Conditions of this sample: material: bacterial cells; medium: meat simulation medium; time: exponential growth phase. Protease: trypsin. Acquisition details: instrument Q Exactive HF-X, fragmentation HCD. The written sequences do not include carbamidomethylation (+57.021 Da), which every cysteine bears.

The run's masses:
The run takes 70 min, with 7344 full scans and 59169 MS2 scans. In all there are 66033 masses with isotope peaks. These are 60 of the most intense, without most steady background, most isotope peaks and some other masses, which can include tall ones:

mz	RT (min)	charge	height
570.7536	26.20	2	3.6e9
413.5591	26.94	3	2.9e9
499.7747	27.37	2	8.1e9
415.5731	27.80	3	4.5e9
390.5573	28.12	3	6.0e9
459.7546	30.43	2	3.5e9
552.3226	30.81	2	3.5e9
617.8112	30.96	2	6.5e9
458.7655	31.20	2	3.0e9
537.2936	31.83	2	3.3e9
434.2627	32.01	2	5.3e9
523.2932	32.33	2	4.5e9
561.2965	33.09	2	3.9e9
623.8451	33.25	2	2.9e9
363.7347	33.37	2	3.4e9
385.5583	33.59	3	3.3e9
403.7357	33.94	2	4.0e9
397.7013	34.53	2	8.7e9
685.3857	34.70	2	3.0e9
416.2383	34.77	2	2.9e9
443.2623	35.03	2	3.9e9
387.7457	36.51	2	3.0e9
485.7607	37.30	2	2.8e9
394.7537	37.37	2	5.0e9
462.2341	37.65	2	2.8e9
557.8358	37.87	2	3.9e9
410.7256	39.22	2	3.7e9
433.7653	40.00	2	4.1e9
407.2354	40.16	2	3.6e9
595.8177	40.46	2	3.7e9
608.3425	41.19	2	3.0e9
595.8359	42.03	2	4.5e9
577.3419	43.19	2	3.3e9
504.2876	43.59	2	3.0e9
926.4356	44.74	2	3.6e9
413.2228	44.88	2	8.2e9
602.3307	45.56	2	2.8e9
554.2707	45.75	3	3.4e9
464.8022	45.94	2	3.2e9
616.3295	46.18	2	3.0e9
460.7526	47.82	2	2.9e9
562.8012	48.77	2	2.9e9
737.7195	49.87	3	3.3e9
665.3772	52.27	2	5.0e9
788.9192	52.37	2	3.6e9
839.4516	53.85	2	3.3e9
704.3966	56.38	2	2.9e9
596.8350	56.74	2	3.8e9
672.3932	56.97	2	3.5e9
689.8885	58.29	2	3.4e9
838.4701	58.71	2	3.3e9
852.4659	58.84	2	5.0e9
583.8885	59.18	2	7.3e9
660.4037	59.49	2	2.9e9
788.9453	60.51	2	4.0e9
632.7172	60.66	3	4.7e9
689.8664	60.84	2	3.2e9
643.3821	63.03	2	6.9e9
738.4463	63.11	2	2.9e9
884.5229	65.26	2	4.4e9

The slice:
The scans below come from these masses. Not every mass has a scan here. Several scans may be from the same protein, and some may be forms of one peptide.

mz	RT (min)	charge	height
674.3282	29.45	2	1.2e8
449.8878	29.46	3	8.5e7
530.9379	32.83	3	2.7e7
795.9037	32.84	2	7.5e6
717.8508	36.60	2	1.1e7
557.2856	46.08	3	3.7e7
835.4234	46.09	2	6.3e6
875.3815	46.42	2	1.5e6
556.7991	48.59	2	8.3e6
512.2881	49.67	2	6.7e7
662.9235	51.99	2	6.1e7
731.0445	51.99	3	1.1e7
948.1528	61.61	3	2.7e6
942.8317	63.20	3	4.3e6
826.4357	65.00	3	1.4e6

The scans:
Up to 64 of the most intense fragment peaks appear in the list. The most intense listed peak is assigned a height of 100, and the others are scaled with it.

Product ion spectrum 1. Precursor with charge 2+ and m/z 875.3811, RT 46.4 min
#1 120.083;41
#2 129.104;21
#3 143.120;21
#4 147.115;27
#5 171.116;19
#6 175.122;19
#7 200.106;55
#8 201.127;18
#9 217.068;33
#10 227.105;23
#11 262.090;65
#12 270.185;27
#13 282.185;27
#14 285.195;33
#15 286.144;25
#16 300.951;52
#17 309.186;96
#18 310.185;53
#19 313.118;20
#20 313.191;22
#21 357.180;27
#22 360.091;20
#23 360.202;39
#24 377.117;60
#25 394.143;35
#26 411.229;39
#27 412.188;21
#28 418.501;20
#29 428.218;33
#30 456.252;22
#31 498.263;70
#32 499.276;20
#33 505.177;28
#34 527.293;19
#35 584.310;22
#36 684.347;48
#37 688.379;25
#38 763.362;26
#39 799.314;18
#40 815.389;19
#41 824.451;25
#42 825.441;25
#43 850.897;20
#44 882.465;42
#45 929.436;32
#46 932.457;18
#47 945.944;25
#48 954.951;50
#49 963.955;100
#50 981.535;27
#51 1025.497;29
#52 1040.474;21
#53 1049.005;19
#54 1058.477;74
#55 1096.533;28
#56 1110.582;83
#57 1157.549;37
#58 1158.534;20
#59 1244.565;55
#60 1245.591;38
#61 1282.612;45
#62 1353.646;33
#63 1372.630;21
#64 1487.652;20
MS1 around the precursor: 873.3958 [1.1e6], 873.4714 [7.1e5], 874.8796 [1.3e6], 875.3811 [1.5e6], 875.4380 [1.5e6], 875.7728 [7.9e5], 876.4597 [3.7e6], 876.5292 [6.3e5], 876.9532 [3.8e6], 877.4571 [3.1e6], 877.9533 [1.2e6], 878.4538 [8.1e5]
Interpreted peaks: 147.115 y1; 310.185 y2; 411.229 y3; 498.263 y4; 684.347 y5; 815.389 y6; 929.436 y7; 1058.477 y8; 1157.549 y9; 1244.565 y10; 1372.630 y11; 1487.652 y12; 262.090 b2; 377.117 b3; 505.177 b4; 129.104 y1-H2O; 1040.474 y8-H2O; 313.118 b3-CH4SO; 360.091 b3-NH3
Proposed peptides:
* M[+15.9949]NDQSVENMWSTYK at M+1: 0.99
Protein: ASCH domain-containing protein (BTBSAS_40109, A0A1D2KMH0)

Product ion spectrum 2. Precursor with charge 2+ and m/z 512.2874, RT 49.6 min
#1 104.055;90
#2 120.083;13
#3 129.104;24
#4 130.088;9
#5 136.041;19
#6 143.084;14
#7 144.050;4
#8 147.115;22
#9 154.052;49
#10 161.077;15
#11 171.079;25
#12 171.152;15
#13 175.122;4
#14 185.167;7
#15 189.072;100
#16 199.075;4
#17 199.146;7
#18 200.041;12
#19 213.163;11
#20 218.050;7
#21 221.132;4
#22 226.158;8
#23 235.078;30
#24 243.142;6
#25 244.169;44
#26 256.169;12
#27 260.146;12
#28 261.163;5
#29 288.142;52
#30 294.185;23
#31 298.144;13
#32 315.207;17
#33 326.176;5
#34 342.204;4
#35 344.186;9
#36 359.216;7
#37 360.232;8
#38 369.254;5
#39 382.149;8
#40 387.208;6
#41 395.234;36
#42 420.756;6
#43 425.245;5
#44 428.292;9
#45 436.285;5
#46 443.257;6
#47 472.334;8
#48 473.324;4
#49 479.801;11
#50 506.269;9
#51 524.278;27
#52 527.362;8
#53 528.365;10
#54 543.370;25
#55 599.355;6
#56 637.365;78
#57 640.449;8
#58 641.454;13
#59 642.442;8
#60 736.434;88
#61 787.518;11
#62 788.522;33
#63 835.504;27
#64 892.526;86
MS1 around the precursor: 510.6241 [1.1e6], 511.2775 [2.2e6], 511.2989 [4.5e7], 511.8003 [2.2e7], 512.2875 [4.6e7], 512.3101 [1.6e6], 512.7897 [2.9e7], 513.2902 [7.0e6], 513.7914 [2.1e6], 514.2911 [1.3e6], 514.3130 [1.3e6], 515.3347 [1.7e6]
Interpreted peaks: 147.115 y1; 294.185 y2; 395.234 y3; 524.278 y4; 637.365 y5; 736.434 y6; 835.504 y7; 892.526 y8; 189.072 b2; 288.142 b3; 387.208 b4; 129.104 y1-H2O; 130.088 y1-NH3; 506.269 y4-H2O; 161.077 a2; 260.146 a3; 359.216 a4; 171.152 int(VV-CO); 185.167 int(VL-CO); 199.146 int(VV); 213.163 int(VL); 256.169 int(GVV); 326.176 int(LET-H2O); 342.204 int(VLE); 344.186 int(LET); 369.254 int(GVVL); 443.257 int(VLET); 104.055 immonium M; 120.083 immonium F
Proposed peptides:
* MGVVLETFK: 0.99
Protein: ASCH domain-containing protein (BTBSAS_40109, A0A1D2KMH0)
Probable second peptide in the scan: SM[+15.9949]FLVLAPK, charge 2, m/z 511.30; its peaks: 235.078 b2; 244.169 y2; 315.207 y3; 382.149 b3; 428.292 y4; 527.362 y5; 640.449 y6; 787.518 y7

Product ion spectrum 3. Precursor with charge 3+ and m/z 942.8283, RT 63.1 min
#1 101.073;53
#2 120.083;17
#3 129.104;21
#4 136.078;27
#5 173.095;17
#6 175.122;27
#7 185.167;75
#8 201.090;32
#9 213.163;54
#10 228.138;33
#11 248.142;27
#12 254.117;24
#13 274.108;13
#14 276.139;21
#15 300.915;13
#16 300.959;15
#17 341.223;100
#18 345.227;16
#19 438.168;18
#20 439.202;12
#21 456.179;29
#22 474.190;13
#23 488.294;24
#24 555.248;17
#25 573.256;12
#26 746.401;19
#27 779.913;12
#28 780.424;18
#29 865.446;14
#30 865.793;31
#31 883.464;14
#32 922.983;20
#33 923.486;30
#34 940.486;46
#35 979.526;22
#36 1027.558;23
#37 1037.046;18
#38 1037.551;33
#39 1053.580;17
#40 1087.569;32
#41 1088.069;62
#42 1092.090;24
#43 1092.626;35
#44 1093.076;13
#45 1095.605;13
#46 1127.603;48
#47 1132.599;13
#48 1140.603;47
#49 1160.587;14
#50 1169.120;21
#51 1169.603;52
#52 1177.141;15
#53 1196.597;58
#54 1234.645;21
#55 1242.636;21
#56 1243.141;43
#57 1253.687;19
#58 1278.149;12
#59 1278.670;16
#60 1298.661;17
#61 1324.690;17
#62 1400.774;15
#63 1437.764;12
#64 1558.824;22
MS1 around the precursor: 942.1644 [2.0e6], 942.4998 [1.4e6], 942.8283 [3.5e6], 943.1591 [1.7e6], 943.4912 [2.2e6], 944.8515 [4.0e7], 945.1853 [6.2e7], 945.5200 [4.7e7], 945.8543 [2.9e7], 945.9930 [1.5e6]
Interpreted peaks: 175.122 y1; 1196.597 y10; 1324.690 y11; 1437.764 y12; 1027.558 y18^2; 1092.090 y19^2; 1127.603 y20^2; 1177.141 y21^2; 1234.645 y22^2; 1278.149 y23^2; 201.090 b2; 474.190 b5; 573.256 b6; 1132.599 y10-CH4SO; 1095.605 y20-CH4SO^2; 254.117 b3-H2O; 456.179 b5-H2O; 555.248 b6-H2O; 173.095 a2; 274.108 int(ASD); 120.083 immonium F; 136.078 immonium Y
Proposed peptides:
* EAASDVAEGADFLIIKPAM[+15.9949]AYMDIIR: 0.50
* EAASDVAEGADFLIIKPAMAYM[+15.9949]DIIR: 0.40
Protein: Delta-aminolevulinic acid dehydratase (hemB, A0A291KIZ4)
Probable second peptide in the scan: LVQFYTDLNTAGTFISLGHNTWGLR, charge 3, m/z 942.16; its peaks: 213.163 b2; 341.223 b3; 345.227 y3; 488.294 b4; 746.401 y6; 883.464 y7; 940.486 y8; 1053.580 y9; 1140.603 y10; 1253.687 y11; 1558.824 y14

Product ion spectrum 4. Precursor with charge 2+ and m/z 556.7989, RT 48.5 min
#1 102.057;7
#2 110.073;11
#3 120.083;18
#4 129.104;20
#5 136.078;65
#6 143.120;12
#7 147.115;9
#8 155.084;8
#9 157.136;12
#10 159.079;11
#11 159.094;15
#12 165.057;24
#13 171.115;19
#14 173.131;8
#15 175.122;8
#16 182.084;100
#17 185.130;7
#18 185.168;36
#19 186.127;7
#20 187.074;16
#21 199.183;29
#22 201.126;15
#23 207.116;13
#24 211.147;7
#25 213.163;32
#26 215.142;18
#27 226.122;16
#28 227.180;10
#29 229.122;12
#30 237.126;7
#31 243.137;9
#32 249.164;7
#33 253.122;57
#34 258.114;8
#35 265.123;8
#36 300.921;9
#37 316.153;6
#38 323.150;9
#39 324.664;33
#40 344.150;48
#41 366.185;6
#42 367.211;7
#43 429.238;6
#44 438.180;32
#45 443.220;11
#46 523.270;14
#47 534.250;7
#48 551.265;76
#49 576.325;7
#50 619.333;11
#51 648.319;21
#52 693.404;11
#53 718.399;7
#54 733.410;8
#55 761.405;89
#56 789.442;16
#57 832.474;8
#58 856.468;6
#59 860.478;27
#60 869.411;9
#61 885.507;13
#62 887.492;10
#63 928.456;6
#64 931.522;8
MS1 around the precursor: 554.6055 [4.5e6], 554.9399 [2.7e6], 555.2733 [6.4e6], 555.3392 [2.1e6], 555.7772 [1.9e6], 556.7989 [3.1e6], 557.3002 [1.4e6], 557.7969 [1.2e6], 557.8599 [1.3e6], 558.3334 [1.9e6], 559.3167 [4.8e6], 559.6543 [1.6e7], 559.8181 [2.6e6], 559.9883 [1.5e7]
Interpreted peaks: 182.084 y1; 253.122 y2; 323.150 b3; 438.180 b4; 551.265 b5; 648.319 b6; 324.664 b6^2; 761.405 b7; 860.478 b8; 316.153 b6-NH3^2; 523.270 a5; 733.410 a7; 143.120 int(VA-CO); 171.115 int(VA); 185.168 int(IV-CO); 201.126 int(DL-CO); 211.147 int(LP); 213.163 int(IV); 229.122 int(DL); 366.185 int(HDL); 110.073 immonium H; 136.078 immonium Y
Proposed peptides:
* NAHDLPIVAY: 0.99
Protein: Delta-aminolevulinic acid dehydratase (hemB, A0A291KIZ4)

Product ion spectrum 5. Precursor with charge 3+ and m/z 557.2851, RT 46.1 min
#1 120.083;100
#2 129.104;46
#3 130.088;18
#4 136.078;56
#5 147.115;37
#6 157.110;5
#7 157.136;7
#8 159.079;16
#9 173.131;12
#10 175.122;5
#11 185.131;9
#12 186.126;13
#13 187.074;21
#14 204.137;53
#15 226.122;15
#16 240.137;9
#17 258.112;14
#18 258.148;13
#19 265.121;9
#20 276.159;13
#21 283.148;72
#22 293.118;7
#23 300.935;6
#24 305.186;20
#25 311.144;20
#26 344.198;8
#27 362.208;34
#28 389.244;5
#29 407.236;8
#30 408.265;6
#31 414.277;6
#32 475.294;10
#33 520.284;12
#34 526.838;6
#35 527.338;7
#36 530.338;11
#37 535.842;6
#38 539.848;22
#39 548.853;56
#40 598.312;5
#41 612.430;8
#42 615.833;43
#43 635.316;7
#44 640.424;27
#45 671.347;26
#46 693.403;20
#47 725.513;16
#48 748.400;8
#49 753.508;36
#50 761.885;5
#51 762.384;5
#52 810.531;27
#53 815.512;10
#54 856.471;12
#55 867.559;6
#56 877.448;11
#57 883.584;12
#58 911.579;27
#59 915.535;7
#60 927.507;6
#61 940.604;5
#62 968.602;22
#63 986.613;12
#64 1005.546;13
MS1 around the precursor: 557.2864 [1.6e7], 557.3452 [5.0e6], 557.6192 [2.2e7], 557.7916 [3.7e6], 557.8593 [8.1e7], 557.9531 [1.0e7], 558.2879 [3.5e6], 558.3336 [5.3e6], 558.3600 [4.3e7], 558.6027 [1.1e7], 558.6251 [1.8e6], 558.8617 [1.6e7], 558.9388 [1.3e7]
Interpreted peaks: 147.115 y1; 276.159 y2; 389.244 y3; 520.284 y4; 635.316 y5; 748.400 y6; 877.448 y7; 1005.546 y8; 615.833 y10^2; 761.885 y12^2; 311.144 b2; 129.104 y1-H2O; 130.088 y1-NH3; 258.148 y2-H2O; 671.347 y11-H2O^2; 283.148 a2; 120.083 immonium F; 136.078 immonium Y; 762.384 y12^2 isotope
Proposed peptides:
* FYEPQKELDMIEK: 0.99
Protein: DeoR/GlpR transcriptional regulator (fruR, A0A1D2KVH2)
Probable second peptide in the scan: RLGISLLGTGK, charge 2, m/z 557.86; its peaks: 204.137 y2; 305.186 y3; 362.208 y4; 475.294 y5; 527.338 b5; 640.424 b6; 753.508 b7; 810.531 b8; 911.579 b9; 968.602 b10

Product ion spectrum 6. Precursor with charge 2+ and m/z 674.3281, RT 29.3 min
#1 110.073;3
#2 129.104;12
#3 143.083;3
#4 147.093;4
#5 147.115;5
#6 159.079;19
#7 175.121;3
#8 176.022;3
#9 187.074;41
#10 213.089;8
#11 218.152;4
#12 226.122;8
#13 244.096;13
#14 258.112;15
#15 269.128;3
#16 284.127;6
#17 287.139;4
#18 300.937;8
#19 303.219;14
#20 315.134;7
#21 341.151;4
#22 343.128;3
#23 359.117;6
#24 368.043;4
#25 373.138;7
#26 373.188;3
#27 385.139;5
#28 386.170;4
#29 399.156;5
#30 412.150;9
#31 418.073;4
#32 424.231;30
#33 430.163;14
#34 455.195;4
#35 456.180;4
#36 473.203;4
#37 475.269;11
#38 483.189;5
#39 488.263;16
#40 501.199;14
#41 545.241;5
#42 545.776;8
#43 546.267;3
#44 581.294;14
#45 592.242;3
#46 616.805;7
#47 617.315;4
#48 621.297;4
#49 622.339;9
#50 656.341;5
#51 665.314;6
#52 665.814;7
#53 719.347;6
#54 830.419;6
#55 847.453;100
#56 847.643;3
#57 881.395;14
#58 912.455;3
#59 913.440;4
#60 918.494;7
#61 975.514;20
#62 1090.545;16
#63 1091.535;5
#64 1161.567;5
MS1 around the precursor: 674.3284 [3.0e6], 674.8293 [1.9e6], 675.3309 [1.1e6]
Interpreted peaks: 147.115 y1; 303.219 y2; 475.269 y4; 622.339 y5; 847.453 y7; 424.231 y7^2; 918.494 y8; 975.514 y9; 488.263 y9^2; 1090.545 y10; 545.776 y10^2; 581.294 y11^2; 187.074 b2; 258.112 b3; 373.138 b4; 430.163 b5; 501.199 b6; 129.104 y1-H2O; 830.419 y7-NH3; 412.150 b5-H2O; 483.189 b6-H2O; 159.079 a2; 473.203 a6; 665.814 parent-NH3^2; 143.083 int(AA); 226.122 int(PQ); 244.096 int(ADG); 315.134 int(AADG); 341.151 int(DGAP); 545.241 int(PQFGD)
Proposed peptides:
* DAADGAPQFGDRK: 0.99
Protein: Delta-aminolevulinic acid dehydratase (hemB, A0A291KIZ4)

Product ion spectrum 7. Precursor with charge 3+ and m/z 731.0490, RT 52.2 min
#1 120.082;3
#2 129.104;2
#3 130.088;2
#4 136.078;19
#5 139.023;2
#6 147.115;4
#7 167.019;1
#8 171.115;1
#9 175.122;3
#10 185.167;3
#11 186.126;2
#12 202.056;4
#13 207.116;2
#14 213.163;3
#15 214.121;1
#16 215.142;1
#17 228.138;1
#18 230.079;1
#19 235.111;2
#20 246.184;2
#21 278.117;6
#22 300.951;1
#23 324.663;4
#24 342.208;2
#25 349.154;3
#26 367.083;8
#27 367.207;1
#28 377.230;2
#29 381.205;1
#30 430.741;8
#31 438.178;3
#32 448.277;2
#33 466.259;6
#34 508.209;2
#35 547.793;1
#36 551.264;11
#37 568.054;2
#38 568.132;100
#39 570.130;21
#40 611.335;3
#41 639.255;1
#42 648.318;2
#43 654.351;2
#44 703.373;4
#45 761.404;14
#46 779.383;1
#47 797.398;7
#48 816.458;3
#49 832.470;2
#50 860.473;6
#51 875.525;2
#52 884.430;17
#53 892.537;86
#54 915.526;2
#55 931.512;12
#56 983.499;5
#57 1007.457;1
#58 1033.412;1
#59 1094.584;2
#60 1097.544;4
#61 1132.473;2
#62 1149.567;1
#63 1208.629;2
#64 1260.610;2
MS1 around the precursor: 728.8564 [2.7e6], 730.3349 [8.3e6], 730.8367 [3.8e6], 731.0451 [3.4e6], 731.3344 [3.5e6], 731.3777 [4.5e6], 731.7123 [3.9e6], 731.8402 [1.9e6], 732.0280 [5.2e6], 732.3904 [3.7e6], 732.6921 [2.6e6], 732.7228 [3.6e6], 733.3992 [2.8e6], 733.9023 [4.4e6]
Against scan 4, this peptide measures about 1078.54 Da heavier. Recurring here: scan 4's b4, b5, b6, b6^2, b7 and b8. Shifted by that mass: scan 4's y1 to 1260.610 (y11 here).
Interpreted peaks: 147.115 y1; 246.184 y2; 377.230 y3; 611.335 y5; 797.398 y7; 884.430 y8; 983.499 y9; 1097.544 y10; 1260.610 y11; 438.178 b4; 551.264 b5; 648.318 b6; 324.663 b6^2; 761.404 b7; 381.205 b7^2; 860.473 b8; 430.741 b8^2; 931.512 b9; 466.259 b9^2; 1094.584 b10; 547.793 b10^2; 1208.629 b11; 654.351 b12^2; 129.104 y1-H2O; 130.088 y1-NH3; 779.383 y7-H2O; 349.154 int(AYN); 136.078 immonium Y
Proposed peptides:
* NAHDLPIVAYNVSGEYAMVK: 0.90
Protein: Delta-aminolevulinic acid dehydratase (hemB, A0A291KIZ4)
Probable second peptide in the scan: EEMERDENVFVLGEDVGVK, charge 3, m/z 732.02; its peaks: 703.373 y7; 816.458 y8; 915.526 y9; 1132.473 b9

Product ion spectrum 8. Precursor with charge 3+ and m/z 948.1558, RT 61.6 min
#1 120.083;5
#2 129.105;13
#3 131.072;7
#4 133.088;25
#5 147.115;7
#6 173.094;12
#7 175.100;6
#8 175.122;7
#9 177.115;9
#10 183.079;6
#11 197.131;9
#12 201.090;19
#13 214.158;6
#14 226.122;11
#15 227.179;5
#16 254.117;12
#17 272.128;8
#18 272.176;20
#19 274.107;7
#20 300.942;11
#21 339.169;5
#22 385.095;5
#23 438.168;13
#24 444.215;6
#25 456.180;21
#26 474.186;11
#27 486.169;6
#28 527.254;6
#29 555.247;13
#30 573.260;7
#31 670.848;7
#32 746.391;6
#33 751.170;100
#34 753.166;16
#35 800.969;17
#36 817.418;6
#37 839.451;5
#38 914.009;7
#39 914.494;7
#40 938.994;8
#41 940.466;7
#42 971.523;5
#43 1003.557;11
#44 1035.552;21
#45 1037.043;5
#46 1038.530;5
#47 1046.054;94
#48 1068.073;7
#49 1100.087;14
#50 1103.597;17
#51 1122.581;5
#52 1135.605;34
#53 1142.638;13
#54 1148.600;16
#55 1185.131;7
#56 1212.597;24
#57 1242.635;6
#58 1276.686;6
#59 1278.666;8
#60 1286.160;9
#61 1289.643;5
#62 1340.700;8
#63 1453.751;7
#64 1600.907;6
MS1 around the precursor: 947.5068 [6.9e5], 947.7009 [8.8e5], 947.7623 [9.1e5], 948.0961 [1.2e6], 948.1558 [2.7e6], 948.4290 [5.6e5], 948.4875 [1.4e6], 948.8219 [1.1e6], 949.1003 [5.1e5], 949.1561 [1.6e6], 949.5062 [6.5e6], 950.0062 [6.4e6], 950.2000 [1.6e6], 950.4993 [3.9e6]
Interpreted peaks: 175.122 y1; 1212.597 y10; 1340.700 y11; 670.848 y11^2; 1453.751 y12; 914.009 y15^2; 971.523 y16^2; 1035.552 y18^2; 1100.087 y19^2; 1135.605 y20^2; 1185.131 y21^2; 1242.635 y22^2; 1286.160 y23^2; 201.090 b2; 272.128 b3; 474.186 b5; 573.260 b6; 1276.686 y11-CH4SO; 1003.557 y18-CH4SO^2; 1068.073 y19-CH4SO^2; 1103.597 y20-CH4SO^2; 183.079 b2-H2O; 254.117 b3-H2O; 456.180 b5-H2O; 555.247 b6-H2O; 173.094 a2; 274.107 int(ASD); 120.083 immonium F
Proposed peptides:
* EAASDVAEGADFLIIKPAM[+15.9949]AYM[+15.9949]DIIR: 0.90
Protein: Delta-aminolevulinic acid dehydratase (hemB, A0A291KIZ4)

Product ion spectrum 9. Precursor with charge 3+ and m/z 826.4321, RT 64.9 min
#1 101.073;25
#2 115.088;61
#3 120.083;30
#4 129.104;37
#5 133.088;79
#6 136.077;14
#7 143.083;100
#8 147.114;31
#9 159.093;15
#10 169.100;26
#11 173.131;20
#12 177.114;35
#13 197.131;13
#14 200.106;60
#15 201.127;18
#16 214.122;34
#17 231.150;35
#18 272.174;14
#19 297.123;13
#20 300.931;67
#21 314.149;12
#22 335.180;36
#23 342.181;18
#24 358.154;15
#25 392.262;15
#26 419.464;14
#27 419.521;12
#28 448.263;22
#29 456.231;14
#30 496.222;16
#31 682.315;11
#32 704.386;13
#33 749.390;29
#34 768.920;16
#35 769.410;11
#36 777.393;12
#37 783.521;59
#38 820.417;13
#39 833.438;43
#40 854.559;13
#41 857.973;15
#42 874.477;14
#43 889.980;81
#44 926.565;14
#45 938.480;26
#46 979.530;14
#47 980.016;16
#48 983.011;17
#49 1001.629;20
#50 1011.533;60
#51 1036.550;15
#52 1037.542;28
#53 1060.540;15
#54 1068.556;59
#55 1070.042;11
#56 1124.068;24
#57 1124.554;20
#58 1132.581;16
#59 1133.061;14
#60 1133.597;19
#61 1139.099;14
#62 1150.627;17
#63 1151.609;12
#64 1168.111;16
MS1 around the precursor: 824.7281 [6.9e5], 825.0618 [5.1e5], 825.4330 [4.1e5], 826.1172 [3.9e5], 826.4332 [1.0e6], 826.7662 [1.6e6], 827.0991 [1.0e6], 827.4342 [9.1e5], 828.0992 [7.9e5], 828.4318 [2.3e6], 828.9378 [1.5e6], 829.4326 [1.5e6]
Interpreted peaks: 147.114 y1; 335.180 y3; 448.263 y4; 938.480 y8; 1037.542 y9; 1150.627 y10; 704.386 y12^2; 768.920 y13^2; 833.438 y14^2; 889.980 y15^2; 983.011 y16^2; 1011.533 y17^2; 1068.556 y18^2; 1132.581 y19^2; 1168.111 y20^2; 143.083 b2; 214.122 b3; 342.181 b4; 456.231 b5; 129.104 y1-H2O; 874.477 y8-CH4SO; 1133.597 y10-NH3; 979.530 y17-CH4SO^2; 1036.550 y18-CH4SO^2; 1124.068 y19-NH3^2; 496.222 b6-NH3; 682.315 b7-NH3; 115.088 a2; 820.417 parent-H2O^3; 200.106 int(AQ); 314.149 int(AQN); 358.154 int(NGW); 101.073 immonium Q; 159.093 immonium W
Proposed peptides:
* AAAQNGWIEEEKIVM[+15.9949]ETLLGMK: 0.99
Protein: Delta-aminolevulinic acid dehydratase (hemB, A0A291KIZ4)

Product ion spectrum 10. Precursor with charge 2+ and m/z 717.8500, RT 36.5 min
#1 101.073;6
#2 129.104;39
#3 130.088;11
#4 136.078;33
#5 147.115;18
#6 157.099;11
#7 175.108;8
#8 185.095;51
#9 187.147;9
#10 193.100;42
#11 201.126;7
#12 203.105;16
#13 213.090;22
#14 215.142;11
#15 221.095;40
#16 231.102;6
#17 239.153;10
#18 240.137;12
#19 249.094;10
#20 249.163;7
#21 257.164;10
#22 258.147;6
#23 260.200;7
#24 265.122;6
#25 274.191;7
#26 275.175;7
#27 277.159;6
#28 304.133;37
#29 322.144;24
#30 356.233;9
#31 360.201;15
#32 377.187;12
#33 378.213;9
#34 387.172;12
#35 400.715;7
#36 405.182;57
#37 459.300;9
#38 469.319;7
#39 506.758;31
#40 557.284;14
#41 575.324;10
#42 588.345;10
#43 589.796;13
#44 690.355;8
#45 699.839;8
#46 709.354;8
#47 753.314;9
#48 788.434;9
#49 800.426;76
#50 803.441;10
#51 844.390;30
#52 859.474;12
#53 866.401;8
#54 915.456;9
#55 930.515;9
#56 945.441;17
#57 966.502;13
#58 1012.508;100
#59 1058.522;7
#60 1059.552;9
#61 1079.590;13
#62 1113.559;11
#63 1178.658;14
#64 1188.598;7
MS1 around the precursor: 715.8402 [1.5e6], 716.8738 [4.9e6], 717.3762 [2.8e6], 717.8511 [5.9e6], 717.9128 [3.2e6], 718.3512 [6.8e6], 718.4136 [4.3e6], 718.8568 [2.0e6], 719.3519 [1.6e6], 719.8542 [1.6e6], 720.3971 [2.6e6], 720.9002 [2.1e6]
Interpreted peaks: 147.115 y1; 260.200 y2; 459.300 y4; 588.345 y5; 800.426 y7; 400.715 y7^2; 915.456 y8; 1012.508 y9; 506.758 y9^2; 1113.559 y10; 557.284 y10^2; 221.095 b2; 322.144 b3; 129.104 y1-H2O; 130.088 y1-NH3; 304.133 b3-H2O; 405.182 b4-H2O; 193.100 a2; 185.095 int(PD-CO); 203.105 int(TT); 213.090 int(PD); 265.122 int(YT); 101.073 immonium Q; 136.078 immonium Y
Proposed peptides:
* GYTTPDPDEAQIK: 0.99
Protein: DeoR/GlpR transcriptional regulator (fruR, A0A1D2KVH2)
Probable second peptide in the scan: KQVLYLDSNVQK, charge 2, m/z 717.91; its peaks: 257.164 b2; 275.175 y2; 356.233 b3; 469.319 b4; 575.324 y5; 690.355 y6; 803.441 y7; 966.502 y8; 1079.590 y9; 1178.658 y10

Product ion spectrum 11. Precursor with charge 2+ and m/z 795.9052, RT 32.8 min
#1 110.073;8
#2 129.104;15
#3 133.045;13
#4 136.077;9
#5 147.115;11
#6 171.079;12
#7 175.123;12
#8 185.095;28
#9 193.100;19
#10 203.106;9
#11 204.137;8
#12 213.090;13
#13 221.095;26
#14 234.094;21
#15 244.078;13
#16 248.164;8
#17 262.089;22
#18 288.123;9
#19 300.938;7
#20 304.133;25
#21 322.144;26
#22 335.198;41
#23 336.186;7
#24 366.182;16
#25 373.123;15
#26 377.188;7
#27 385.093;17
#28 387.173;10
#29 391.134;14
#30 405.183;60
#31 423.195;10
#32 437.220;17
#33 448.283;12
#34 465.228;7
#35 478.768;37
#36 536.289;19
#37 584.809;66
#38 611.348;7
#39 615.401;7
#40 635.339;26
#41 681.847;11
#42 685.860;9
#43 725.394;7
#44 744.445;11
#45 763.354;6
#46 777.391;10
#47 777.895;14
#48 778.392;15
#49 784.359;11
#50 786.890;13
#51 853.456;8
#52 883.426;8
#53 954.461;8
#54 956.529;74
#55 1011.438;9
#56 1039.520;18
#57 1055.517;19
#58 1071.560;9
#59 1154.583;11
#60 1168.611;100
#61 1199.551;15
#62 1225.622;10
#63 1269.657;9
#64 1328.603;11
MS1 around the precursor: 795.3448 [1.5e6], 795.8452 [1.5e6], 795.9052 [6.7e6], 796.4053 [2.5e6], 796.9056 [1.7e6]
Relative to scan 10, the neutral mass is about 156.11 Da heavier. Recurring here: that scan's b2 and b3. Moved by the same mass, divided by the ion's charge: that scan's y4 to 615.401 (y5 here), y5 to 744.445 (y6 here), y7 to 956.529 (y8 here), y7^2 to 478.768 (y8^2 here), y8 to 1071.560 (y9 here).
Interpreted peaks: 175.123 y1; 615.401 y5; 744.445 y6; 956.529 y8; 478.768 y8^2; 1071.560 y9; 1168.611 y10; 584.809 y10^2; 1269.657 y11; 635.339 y11^2; 685.860 y12^2; 221.095 b2; 322.144 b3; 423.195 b4; 304.133 b3-H2O; 405.183 b4-H2O; 193.100 a2; 786.890 parent-H2O^2; 185.095 int(PD-CO); 203.106 int(TT); 213.090 int(PD); 136.077 immonium Y
Proposed peptides:
* GYTTPDPDEAQIKR: 0.99
Protein: DeoR/GlpR transcriptional regulator (fruR, A0A1D2KVH2)

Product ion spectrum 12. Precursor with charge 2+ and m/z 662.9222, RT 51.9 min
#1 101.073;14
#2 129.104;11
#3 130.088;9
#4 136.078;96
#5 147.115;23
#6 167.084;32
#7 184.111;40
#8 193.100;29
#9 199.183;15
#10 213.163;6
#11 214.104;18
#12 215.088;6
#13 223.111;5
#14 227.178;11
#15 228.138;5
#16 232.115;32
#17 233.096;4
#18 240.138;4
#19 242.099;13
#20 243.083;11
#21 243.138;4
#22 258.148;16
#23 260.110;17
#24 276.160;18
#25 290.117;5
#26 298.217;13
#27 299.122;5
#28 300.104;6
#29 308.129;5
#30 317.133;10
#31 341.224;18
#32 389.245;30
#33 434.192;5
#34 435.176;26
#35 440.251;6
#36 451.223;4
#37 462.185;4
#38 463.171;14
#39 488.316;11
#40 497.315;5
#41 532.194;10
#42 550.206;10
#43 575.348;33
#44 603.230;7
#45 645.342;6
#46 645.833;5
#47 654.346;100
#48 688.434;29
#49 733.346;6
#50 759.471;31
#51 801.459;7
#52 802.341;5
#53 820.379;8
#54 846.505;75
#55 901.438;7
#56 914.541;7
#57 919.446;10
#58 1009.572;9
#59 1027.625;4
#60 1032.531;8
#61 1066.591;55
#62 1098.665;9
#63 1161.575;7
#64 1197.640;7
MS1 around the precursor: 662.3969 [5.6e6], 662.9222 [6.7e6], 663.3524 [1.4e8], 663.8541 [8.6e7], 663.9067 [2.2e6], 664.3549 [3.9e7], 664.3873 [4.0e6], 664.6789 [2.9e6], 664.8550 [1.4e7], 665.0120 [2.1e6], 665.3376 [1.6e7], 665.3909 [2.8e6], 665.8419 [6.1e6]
Interpreted peaks: 147.115 y1; 801.459 y7; 914.541 y8; 1027.625 y9; 1098.665 y10; 227.178 b2; 298.217 b3; 129.104 y1-H2O; 130.088 y1-NH3; 199.183 a2; 101.073 immonium Q
Proposed peptides:
* IIALIEQQGIVK: 0.90
Protein: DeoR/GlpR transcriptional regulator (fruR, A0A1D2KVH2)
Probable second peptide in the scan: QMGYSALSVLEK, charge 2, m/z 663.35; its peaks: 260.110 b2; 276.160 y2; 317.133 b3; 389.245 y3; 488.316 y4; 575.348 y5; 688.434 y6; 759.471 y7; 846.505 y8; 1009.572 y9; 1066.591 y10; 1197.640 y11

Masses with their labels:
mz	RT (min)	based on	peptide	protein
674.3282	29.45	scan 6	DAADGAPQFGDRK	hemB
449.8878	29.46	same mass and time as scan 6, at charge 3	DAADGAPQFGDRK	hemB
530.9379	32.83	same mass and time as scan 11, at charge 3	GYTTPDPDEAQIKR	fruR
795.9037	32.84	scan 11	GYTTPDPDEAQIKR	fruR
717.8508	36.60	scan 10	GYTTPDPDEAQIK	fruR
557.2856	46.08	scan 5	FYEPQKELDMIEK	fruR
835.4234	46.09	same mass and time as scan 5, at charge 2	FYEPQKELDMIEK	fruR
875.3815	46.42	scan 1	M[+15.9949]NDQSVENMWSTYK at M+1	ASCH domain-containing protein (A0A1D2KMH0)
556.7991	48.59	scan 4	NAHDLPIVAY	hemB
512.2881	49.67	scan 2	MGVVLETFK	ASCH domain-containing protein (A0A1D2KMH0)
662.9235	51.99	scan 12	IIALIEQQGIVK	fruR
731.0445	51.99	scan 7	NAHDLPIVAYNVSGEYAMVK	hemB
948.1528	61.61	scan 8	EAASDVAEGADFLIIKPAM[+15.9949]AYM[+15.9949]DIIR	hemB
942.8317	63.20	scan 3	EAASDVAEGADFLIIKPAM[+15.9949]AYMDIIR (site uncertain)	hemB
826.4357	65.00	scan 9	AAAQNGWIEEEKIVM[+15.9949]ETLLGMK	hemB

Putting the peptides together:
- Scans 1 and 2: 2 peptides of ASCH domain-containing protein (BTBSAS_40109, A0A1D2KMH0). These scans cover residues 1-14 and 138-146 of its 150 residues.
- Scans 3, 4, 6, 7, 8 and 9: 5 peptides of Delta-aminolevulinic acid dehydratase (hemB, A0A291KIZ4). These scans cover residues 211-223, 238-263 and 267-308 of its 330 residues.
- Scans 5, 10, 11 and 12: 4 peptides of DeoR/GlpR transcriptional regulator (fruR, A0A1D2KVH2). These scans cover residues 10-21, 59-71 and 179-192 of its 248 residues.